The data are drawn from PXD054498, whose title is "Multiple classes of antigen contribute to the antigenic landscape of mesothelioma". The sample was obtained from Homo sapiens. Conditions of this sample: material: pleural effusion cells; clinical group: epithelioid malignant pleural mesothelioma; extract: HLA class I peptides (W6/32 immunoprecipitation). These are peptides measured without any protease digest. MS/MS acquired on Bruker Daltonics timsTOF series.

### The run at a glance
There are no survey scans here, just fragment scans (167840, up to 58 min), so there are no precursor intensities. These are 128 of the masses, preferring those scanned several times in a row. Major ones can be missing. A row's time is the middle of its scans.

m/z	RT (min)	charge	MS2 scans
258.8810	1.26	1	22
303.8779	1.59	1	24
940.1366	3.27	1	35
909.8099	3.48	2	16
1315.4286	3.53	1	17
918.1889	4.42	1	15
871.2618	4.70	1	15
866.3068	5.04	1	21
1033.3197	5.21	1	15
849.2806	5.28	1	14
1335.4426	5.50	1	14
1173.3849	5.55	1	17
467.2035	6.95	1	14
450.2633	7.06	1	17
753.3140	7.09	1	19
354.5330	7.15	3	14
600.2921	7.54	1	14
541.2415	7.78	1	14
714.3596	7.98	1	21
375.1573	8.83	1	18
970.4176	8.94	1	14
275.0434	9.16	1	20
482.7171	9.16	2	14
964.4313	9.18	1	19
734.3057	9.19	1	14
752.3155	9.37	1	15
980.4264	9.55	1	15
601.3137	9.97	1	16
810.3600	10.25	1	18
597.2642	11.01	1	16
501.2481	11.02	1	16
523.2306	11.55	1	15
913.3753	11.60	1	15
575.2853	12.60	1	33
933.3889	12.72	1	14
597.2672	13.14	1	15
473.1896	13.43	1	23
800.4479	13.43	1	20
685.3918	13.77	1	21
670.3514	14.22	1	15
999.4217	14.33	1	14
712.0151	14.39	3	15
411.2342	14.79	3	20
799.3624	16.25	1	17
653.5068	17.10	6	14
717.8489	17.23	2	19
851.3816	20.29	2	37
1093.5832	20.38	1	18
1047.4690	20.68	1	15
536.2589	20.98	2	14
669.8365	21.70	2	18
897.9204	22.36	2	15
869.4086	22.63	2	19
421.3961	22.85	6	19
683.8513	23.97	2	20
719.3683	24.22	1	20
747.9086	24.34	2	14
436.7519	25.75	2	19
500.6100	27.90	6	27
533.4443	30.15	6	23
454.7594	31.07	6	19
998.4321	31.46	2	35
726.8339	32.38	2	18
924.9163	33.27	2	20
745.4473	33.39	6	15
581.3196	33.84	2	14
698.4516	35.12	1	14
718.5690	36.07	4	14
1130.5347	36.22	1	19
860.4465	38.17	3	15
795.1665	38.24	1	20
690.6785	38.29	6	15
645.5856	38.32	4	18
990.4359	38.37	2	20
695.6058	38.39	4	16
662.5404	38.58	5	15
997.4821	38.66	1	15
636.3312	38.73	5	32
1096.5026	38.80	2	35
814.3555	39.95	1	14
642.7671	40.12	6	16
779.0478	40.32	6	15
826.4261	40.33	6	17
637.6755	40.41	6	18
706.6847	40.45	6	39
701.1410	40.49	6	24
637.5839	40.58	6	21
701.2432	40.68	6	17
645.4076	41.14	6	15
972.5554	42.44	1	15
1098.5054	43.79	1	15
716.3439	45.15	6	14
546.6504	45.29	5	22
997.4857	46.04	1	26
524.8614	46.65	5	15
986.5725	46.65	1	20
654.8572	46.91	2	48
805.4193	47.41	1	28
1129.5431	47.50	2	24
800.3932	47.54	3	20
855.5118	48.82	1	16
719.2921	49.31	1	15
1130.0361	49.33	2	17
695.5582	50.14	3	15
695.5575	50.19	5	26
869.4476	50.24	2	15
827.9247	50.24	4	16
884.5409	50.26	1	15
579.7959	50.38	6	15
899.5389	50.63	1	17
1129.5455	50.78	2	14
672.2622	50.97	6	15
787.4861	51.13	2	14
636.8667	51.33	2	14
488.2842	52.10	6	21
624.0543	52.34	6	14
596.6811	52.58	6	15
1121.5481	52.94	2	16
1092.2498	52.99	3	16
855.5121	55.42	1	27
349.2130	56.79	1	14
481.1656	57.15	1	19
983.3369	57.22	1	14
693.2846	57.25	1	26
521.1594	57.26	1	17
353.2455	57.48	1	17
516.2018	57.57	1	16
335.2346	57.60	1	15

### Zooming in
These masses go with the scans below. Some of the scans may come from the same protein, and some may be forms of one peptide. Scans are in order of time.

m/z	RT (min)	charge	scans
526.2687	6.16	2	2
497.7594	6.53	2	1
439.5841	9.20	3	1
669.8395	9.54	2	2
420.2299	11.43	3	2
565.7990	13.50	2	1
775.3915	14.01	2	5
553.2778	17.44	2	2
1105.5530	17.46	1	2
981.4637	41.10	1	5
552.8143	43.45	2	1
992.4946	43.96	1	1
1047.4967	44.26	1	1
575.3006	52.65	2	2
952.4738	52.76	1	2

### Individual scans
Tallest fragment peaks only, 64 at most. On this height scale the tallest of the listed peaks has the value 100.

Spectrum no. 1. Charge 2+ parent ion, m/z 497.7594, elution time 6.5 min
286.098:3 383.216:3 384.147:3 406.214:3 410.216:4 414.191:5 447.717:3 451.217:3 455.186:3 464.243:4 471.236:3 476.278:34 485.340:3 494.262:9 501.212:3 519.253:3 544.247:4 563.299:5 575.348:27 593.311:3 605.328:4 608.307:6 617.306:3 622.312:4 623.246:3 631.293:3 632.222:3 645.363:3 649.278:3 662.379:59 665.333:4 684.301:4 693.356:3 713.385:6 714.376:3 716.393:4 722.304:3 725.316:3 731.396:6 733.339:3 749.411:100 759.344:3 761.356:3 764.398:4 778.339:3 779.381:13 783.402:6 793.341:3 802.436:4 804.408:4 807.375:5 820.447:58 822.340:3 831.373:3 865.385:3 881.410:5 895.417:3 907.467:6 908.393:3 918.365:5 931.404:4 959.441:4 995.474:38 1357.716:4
Explained peaks: 476.278 (y4), 575.348 (y5), 662.379 (y6), 749.411 (y7), 820.447 (y8), 731.396 (y7-H2O), 802.436 (y8-H2O)
Best hit: SSASSVTVTR, 99%
Protein: Prelamin-A/C (LMNA, P02545)

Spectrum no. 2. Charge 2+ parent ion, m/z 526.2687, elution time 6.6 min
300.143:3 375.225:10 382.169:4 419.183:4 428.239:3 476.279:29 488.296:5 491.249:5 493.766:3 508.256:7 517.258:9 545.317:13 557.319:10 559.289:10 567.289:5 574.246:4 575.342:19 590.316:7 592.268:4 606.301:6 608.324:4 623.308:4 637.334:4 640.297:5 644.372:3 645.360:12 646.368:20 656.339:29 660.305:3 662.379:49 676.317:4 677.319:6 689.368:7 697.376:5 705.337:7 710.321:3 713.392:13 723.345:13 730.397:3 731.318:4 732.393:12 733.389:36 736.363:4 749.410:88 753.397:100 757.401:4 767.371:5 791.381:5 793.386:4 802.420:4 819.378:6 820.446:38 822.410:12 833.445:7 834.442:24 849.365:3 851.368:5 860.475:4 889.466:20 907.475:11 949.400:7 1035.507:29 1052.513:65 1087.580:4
Against scan 1, this peptide measures about 57.02 Da heavier. The peaks in common include that scan's y4, y5, y6, y7 and y8.
Explained peaks: 476.279 (y4), 575.342 (y5), 662.379 (y6), 749.410 (y7), 820.446 (y8), 907.475 (y9), 644.372 (y6-H2O), 645.360 (y6-NH3), 732.393 (y7-NH3), 889.466 (y9-H2O), 517.258 (parent-H2O++)
Best hit: GSSASSVTVTR, 99%
Protein: Prelamin-A/C (LMNA, P02545)

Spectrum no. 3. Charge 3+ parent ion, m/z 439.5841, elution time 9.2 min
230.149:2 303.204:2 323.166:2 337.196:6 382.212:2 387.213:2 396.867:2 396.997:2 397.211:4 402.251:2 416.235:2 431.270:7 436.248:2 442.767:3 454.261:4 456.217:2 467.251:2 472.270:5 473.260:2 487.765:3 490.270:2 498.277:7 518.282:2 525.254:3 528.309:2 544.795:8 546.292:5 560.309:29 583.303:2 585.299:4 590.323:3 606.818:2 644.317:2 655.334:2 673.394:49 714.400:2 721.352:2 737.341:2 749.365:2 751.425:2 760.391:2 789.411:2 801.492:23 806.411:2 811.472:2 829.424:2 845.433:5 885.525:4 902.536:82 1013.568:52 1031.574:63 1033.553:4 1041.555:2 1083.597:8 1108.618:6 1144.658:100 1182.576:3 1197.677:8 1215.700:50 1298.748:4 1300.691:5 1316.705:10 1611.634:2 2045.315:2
Explained peaks: 431.270 (y3), 560.309 (y4), 673.394 (y5), 337.196 (y5++), 801.492 (y6), 902.536 (y7), 1031.574 (y8), 1144.658 (y9), 1215.700 (y10), 442.767 (y7-H2O++), 1013.568 (y8-H2O), 1197.677 (y10-H2O), 397.211 (b4-H2O), 230.149 (internal-TK), 472.270 (internal-IETK)
Best hit: TAIETKLEQKR, 99%
Protein: Structural maintenance of chromosomes protein 1A (SMC1A, Q14683)

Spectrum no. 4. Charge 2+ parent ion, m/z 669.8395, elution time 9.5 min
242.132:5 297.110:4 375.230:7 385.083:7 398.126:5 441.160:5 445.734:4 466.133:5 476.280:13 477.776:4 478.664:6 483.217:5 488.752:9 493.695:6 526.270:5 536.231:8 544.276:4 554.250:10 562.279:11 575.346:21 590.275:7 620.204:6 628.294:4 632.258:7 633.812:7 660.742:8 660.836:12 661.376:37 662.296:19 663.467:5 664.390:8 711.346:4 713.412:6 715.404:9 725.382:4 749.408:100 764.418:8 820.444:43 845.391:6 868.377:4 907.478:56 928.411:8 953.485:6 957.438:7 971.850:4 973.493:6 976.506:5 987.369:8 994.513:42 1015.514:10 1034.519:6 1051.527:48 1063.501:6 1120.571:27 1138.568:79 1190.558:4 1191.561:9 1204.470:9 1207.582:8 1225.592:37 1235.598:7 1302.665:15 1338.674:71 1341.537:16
Relative to scan 2, this peptide measures about 287.14 Da heavier. Recurring here: scan 2's y4, y5, y7, y8 and y9.
Explained peaks: 375.230 (y3), 476.280 (y4), 575.346 (y5), 749.408 (y7), 820.444 (y8), 907.478 (y9), 994.513 (y10), 1051.527 (y11), 526.270 (y11++), 1138.568 (y12), 1225.592 (y13), 590.275 (b7), 445.734 (y9-NH3++), 976.506 (y10-H2O), 488.752 (y10-H2O++), 1207.582 (y13-H2O), 845.391 (b10-H2O), 562.279 (a7), 660.836 (parent-H2O++), 1338.674 (parent)
Best hit: ISSGSSASSVTVTR, 99%
Protein: Prelamin-A/C (LMNA, P02545)

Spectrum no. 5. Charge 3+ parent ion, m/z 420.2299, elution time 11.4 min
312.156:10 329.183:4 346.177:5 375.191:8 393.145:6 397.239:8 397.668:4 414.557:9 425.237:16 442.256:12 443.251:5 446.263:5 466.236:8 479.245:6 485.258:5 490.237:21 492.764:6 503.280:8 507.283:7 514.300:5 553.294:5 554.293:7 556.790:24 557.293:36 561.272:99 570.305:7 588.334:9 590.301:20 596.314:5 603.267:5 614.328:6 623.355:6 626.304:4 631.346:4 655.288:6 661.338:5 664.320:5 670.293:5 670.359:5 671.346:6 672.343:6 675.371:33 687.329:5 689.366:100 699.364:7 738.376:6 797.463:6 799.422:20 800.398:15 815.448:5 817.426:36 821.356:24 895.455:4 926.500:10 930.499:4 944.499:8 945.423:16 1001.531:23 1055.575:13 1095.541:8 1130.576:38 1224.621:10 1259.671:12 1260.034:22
Explained peaks: 490.237 (y3), 561.272 (y4), 689.366 (y5), 817.426 (y6), 930.499 (y7), 1001.531 (y8), 1130.576 (y9), 329.183 (b3), 442.256 (b4), 570.305 (b5), 671.346 (y5-H2O), 672.343 (y5-NH3), 799.422 (y6-H2O), 800.398 (y6-NH3), 492.764 (y8-NH3++), 556.790 (y9-H2O++), 557.293 (y9-NH3++), 312.156 (b3-NH3), 425.237 (b4-NH3), 553.294 (b5-NH3), 414.557 (parent-NH3+++)
Best hit: KEALQKAREW, 99%
Protein: Lysine-specific demethylase 5A (KDM5A, P29375)

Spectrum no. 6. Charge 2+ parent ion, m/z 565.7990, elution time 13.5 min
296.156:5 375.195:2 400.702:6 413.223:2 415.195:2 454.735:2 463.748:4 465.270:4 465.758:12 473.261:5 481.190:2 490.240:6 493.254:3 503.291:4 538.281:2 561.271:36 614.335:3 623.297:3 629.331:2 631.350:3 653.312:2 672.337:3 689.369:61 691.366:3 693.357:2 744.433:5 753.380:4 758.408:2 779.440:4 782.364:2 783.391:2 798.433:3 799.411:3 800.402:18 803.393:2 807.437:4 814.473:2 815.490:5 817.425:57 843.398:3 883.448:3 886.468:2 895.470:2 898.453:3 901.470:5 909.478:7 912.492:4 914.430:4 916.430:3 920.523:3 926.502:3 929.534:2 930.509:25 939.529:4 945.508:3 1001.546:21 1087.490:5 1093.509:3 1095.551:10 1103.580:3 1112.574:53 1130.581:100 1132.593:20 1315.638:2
Compared with scan 5, the neutral mass is about 128.08 Da lighter. Shared peaks include that scan's y3, y4, y5, y6, y7 and y8.
Explained peaks: 490.240 (y3), 561.271 (y4), 689.369 (y5), 817.425 (y6), 930.509 (y7), 465.758 (y7++), 1001.546 (y8), 926.502 (b8), 463.748 (b8++), 672.337 (y5-NH3), 799.411 (y6-H2O), 800.402 (y6-NH3), 400.702 (y6-NH3++), 912.492 (y7-H2O), 296.156 (b3-H2O), 779.440 (b7-H2O), 909.478 (b8-NH3), 1130.581 (parent)
Best hit: EALQKAREW, 99%
Protein: Lysine-specific demethylase 5A (KDM5A, P29375)

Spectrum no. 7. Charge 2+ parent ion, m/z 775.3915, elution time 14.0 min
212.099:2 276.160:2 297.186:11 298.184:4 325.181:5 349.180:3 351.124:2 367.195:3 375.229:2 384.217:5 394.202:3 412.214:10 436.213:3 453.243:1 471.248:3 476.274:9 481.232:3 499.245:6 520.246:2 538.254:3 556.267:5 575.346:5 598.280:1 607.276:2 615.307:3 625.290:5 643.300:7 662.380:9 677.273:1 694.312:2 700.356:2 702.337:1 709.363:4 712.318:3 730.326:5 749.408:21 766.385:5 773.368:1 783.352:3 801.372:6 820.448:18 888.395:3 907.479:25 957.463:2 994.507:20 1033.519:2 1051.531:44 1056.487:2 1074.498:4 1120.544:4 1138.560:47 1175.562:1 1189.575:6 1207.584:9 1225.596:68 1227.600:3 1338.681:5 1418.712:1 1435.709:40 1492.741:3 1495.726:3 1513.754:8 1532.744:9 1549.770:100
Against scan 4, the neutral mass is about 211.10 Da heavier. Recurring here: scan 4's y5, y7, y8, y9, y10, y11, y12 and y13. Shifted by that mass: that scan's b7 to 801.372 (b10 here).
Explained peaks: 276.160 (y2), 375.229 (y3), 476.274 (y4), 575.346 (y5), 662.380 (y6), 749.408 (y7), 820.448 (y8), 907.479 (y9), 994.507 (y10), 1051.531 (y11), 1138.560 (y12), 1225.596 (y13), 1338.681 (y14), 1435.709 (y15), 1492.741 (y16), 212.099 (b3), 325.181 (b4), 412.214 (b5), 499.245 (b6), 556.267 (b7), 643.300 (b8), 730.326 (b9), 801.372 (b10), 888.395 (b11), 1074.498 (b13), 1175.562 (b14), 1033.519 (y11-H2O), 1120.544 (y12-H2O), 1207.584 (y13-H2O), 1418.712 (y15-NH3), 709.363 (y15-H2O++), 394.202 (b5-H2O), 481.232 (b6-H2O), 538.254 (b7-H2O), 625.290 (b8-H2O), 712.318 (b9-H2O), 783.352 (b10-H2O), 1056.487 (b13-H2O), 297.186 (a4), 384.217 (a5), 471.248 (a6), 615.307 (a8), 702.337 (a9), 773.368 (a10), 766.385 (parent-H2O++), 1549.770 (parent), 298.184 (a4 isotope)
Best hit: GGPISSGSSASSVTVTR, 99%
Protein: Prelamin-A/C (LMNA, P02545)

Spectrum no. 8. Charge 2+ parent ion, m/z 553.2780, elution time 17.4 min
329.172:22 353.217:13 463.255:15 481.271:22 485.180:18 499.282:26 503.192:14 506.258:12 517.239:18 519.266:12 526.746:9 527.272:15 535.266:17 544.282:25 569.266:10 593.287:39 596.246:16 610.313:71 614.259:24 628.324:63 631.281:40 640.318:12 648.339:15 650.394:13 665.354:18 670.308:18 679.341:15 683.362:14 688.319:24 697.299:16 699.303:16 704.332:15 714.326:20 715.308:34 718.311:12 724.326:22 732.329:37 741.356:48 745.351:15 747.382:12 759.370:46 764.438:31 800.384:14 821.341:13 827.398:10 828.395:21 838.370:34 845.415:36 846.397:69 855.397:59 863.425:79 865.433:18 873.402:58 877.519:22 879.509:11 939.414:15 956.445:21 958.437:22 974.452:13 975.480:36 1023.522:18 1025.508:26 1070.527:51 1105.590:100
Explained peaks: 863.425 (y7), 499.282 (b4), 628.324 (b5), 759.370 (b6), 873.402 (b7), 974.452 (b8), 718.311 (y6-NH3), 845.415 (y7-H2O), 846.397 (y7-NH3), 353.217 (b3-H2O), 481.271 (b4-H2O), 610.313 (b5-H2O), 741.356 (b6-H2O), 855.397 (b7-H2O), 956.445 (b8-H2O), 503.192 (internal-QEMN), 517.239 (internal-KQEM)
Best hit: EIKQEMNTL, 99%
Protein: Structural maintenance of chromosomes protein 1A (SMC1A, Q14683)

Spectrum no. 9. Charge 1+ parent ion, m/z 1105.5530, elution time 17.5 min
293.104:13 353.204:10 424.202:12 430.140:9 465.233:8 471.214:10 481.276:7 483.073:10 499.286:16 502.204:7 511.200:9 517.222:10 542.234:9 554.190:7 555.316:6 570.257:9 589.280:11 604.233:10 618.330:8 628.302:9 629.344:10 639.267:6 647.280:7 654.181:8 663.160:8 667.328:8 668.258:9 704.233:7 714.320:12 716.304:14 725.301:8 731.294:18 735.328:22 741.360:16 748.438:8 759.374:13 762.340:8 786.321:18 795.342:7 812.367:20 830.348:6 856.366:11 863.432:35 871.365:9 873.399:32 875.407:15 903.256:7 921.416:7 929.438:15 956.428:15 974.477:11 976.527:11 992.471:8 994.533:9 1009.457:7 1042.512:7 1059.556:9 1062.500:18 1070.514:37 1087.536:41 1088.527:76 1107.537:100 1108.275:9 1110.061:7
The same neutral mass as scan 8, at another charge and at about the same time. Shared peaks include scan 8's b4, b6, b7 and y7.
Explained peaks: 735.328 (y6), 863.432 (y7), 976.527 (y8), 499.286 (b4), 759.374 (b6), 873.399 (b7), 974.477 (b8), 589.280 (y5-H2O), 481.276 (b4-H2O), 741.360 (b6-H2O), 856.366 (b7-NH3), 956.428 (b8-H2O), 1087.536 (parent-H2O), 1088.527 (parent-NH3)
Best hit: EIKQEMNTL, 99%
Protein: Structural maintenance of chromosomes protein 1A (SMC1A, Q14683)

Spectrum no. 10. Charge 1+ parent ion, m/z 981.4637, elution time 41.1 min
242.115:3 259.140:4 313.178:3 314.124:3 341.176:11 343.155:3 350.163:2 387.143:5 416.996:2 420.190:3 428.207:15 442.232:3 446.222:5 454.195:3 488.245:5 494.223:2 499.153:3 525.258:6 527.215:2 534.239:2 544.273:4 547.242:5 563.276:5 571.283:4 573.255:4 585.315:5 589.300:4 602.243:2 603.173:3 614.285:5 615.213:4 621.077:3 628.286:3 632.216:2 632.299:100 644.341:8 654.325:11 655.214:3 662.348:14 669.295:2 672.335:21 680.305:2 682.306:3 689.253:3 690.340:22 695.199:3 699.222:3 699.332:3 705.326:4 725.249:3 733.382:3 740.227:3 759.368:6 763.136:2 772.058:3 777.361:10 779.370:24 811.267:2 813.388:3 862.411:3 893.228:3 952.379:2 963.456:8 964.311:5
Explained peaks: 632.299 (y6), 779.370 (y7), 350.163 (b3), 534.239 (b5), 690.340 (b7), 777.361 (b8), 614.285 (y6-H2O), 862.411 (y8-H2O), 573.255 (b6-H2O), 672.335 (b7-H2O), 759.368 (b8-H2O), 662.348 (a7), 963.456 (parent-H2O), 341.176 (internal-PSGV), 428.207 (internal-PSGVS)
Best hit: TTFPSGVSW, 99%
Protein: Sodium-dependent glucose transporter 1 (MFSD4B, Q5TF39)

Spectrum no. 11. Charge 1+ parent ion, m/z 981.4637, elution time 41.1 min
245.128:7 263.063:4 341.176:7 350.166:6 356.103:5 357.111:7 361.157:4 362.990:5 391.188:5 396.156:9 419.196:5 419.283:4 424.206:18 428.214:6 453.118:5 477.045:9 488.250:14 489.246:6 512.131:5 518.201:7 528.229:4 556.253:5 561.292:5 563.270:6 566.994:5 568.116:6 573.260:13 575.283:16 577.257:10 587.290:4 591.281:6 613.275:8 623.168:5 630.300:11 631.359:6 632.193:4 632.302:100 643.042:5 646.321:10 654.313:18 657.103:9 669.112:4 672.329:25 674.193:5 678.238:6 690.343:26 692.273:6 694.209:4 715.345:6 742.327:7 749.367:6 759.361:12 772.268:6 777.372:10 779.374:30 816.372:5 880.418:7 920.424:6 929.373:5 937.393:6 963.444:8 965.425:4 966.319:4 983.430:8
Same precursor as scan 10 and at about the same time. Recurring here: that scan's b3, b7, b8, y6 and y7.
Explained peaks: 391.188 (y3), 632.302 (y6), 779.374 (y7), 880.418 (y8), 350.166 (b3), 591.281 (b6), 690.343 (b7), 777.372 (b8), 573.260 (b6-H2O), 672.329 (b7-H2O), 759.361 (b8-H2O), 963.444 (parent-H2O), 245.128 (internal-FP), 341.176 (internal-PSGV), 428.214 (internal-PSGVS)
Best hit: TTFPSGVSW, 99%
Protein: Sodium-dependent glucose transporter 1 (MFSD4B, Q5TF39)

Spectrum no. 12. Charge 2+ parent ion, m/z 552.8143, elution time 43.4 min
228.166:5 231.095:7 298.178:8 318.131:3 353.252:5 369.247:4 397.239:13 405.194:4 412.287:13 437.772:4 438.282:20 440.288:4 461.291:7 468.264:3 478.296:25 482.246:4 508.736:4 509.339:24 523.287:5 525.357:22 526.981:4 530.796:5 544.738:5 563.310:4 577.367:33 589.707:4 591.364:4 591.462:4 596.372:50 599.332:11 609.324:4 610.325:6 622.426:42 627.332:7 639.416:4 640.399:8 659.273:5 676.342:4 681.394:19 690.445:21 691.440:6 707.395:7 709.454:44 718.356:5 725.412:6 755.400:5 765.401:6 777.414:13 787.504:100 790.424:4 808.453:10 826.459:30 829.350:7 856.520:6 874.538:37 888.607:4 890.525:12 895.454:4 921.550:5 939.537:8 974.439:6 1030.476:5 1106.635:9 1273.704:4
Explained peaks: 478.296 (y4), 577.367 (y5), 690.445 (y6), 787.504 (y7), 874.538 (y8), 437.772 (y8++), 231.095 (b2), 318.131 (b3), 627.332 (b6), 755.400 (b7), 826.459 (b8), 939.537 (b9), 856.520 (y8-H2O), 609.324 (b6-H2O), 808.453 (b8-H2O), 921.550 (b9-H2O), 599.332 (a6), 228.166 (internal-VK), 298.178 (internal-SPL), 397.239 (internal-SPLV), 412.287 (internal-LVKA), 509.339 (internal-PLVKA), 622.426 (internal-PLVKAI), 691.440 (y6 isotope)
Best hit: TESPLVKAIF, 99%
Protein: Sterol regulatory element-binding protein 2 (SREBF2, Q12772)

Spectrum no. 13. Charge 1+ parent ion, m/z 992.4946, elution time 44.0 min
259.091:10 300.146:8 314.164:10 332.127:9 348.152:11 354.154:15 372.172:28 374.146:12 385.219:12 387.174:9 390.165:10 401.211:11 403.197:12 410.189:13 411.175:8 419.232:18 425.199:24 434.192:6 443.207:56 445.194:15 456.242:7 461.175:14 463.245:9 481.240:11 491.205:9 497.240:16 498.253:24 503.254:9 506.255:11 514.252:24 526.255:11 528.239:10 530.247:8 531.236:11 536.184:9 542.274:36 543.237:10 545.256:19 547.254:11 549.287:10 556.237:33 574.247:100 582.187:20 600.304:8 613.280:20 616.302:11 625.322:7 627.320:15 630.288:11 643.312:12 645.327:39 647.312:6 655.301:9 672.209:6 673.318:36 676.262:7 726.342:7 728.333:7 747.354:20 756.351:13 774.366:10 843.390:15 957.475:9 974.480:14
Explained peaks: 259.091 (b2), 372.172 (b3), 443.207 (b4), 574.247 (b5), 673.318 (b6), 774.366 (b7), 425.199 (b4-H2O), 556.237 (b5-H2O), 655.301 (b6-H2O), 756.351 (b7-H2O), 843.390 (b8-H2O), 645.327 (a6), 974.480 (parent-H2O), 314.164 (internal-ELA), 403.197 (internal-AMVT)
Best hit: EELAMVTSL, 99%
Protein: RAS guanyl-releasing protein 2 (RASGRP2, Q7LDG7)

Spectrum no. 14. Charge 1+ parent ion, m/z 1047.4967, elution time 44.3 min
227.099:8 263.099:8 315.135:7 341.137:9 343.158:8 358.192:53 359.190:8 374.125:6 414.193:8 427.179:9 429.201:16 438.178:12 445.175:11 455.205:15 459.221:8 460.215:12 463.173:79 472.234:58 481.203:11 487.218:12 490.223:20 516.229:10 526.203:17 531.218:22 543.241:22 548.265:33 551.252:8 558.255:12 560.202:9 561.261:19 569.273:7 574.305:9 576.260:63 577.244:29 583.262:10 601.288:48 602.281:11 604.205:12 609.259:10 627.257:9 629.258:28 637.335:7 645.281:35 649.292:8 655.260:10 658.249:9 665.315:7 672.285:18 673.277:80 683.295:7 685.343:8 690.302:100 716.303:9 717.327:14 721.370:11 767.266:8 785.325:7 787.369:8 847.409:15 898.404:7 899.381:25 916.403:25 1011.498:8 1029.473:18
Explained peaks: 358.192 (y3), 472.234 (y4), 847.409 (y7), 463.173 (b4), 576.260 (b5), 690.302 (b6), 916.403 (b8), 455.205 (y4-NH3), 558.255 (b5-H2O), 672.285 (b6-H2O), 673.277 (b6-NH3), 548.265 (a5), 1029.473 (parent-H2O), 227.099 (internal-PE), 263.099 (internal-FD), 341.137 (internal-NPE), 343.158 (internal-DLN), 490.223 (internal-FDLN), 359.190 (y3 isotope)
Best hit: AEFDLNPEL, 99%
Protein: RAS guanyl-releasing protein 2 (RASGRP2, Q7LDG7)

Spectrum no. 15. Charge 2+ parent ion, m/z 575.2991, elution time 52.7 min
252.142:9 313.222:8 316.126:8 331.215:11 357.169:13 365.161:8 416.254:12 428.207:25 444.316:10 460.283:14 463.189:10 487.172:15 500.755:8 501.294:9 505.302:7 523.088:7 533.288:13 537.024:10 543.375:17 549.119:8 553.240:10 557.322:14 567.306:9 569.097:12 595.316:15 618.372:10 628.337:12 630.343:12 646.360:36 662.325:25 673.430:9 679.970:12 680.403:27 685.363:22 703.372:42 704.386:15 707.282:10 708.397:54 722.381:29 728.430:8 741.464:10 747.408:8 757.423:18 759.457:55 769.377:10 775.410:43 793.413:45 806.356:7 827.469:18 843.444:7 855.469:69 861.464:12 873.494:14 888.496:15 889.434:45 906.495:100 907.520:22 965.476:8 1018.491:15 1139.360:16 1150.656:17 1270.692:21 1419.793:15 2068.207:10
Explained peaks: 722.381 (y5), 793.413 (y6), 906.495 (y7), 357.169 (b3), 428.207 (b4), 703.372 (b6), 889.434 (b7), 1018.491 (b8), 704.386 (y5-H2O), 775.410 (y6-H2O), 888.496 (y7-H2O), 685.363 (b6-H2O), 500.755 (b8-H2O++), 313.222 (internal-LAK), 460.283 (internal-LAKF), 463.189 (internal-FWE)
Best hit: DQLAKFWEL, 50%; alternatively DQIAKFWEI, 50%
These differ only by I and L, which have the same mass.
Protein: Lysine-specific demethylase 5A (KDM5A, P29375) (or a close relative)

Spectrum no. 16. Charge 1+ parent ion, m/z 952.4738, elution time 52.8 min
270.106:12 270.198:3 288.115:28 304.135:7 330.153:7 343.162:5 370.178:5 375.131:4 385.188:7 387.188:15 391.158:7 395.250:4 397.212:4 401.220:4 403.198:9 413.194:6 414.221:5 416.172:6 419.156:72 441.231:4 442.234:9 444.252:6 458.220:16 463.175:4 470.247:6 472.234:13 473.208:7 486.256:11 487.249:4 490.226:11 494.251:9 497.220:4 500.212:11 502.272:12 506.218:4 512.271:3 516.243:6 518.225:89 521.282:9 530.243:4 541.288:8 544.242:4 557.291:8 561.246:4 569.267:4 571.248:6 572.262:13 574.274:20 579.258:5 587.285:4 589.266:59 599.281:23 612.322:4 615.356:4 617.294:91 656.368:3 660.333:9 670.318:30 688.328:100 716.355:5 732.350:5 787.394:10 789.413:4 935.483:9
Explained peaks: 288.115 (b3), 419.156 (b4), 518.225 (b5), 617.294 (b6), 688.328 (b7), 787.394 (b8), 500.212 (b5-H2O), 599.281 (b6-H2O), 670.318 (b7-H2O), 391.158 (a4), 490.226 (a5), 660.333 (a7), 304.135 (internal-TAM), 401.220 (internal-AMVV), 403.198 (internal-TAMV)
Best hit: DTAMVVAVF, 95%
Protein: Lysine-specific demethylase 5A (KDM5A, P29375)

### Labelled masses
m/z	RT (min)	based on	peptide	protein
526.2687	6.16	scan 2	GSSASSVTVTR	LMNA
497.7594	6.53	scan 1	SSASSVTVTR	LMNA
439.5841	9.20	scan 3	TAIETKLEQKR	SMC1A
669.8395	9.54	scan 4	ISSGSSASSVTVTR	LMNA
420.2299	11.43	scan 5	KEALQKAREW	KDM5A
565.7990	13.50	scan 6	EALQKAREW	KDM5A
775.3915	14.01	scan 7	GGPISSGSSASSVTVTR	LMNA
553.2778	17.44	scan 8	EIKQEMNTL	SMC1A
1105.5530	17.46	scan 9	EIKQEMNTL	SMC1A
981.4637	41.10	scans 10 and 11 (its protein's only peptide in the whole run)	TTFPSGVSW	MFSD4B (rests on one peptide)
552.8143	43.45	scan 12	TESPLVKAIF	SREBF2
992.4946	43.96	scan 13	EELAMVTSL	RASGRP2
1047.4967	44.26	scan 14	AEFDLNPEL	RASGRP2
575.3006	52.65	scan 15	DQLAKFWEL (I or L uncertain)	KDM5A (or a close relative)
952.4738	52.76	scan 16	DTAMVVAVF	KDM5A

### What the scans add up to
- Scans 1, 2, 4 and 7: 4 peptides of Prelamin-A/C (LMNA, P02545). These scans cover residues 608-624 of its 664 residues.
- Scans 3, 8 and 9: 2 peptides of Structural maintenance of chromosomes protein 1A (SMC1A, Q14683). These scans cover residues 913-923 and 998-1006 of its 1233 residues.
- Scans 5, 6, 15 and 16: 4 peptides of Lysine-specific demethylase 5A (KDM5A, P29375). These scans cover residues 92-100, 995-1004 and 1122-1130 of its 1690 residues. 1 of the peptides could also come from a close relative.
- Scans 13 and 14: 2 peptides of RAS guanyl-releasing protein 2 (RASGRP2, Q7LDG7). These scans cover residues 88-96 and 342-350 of its 609 residues.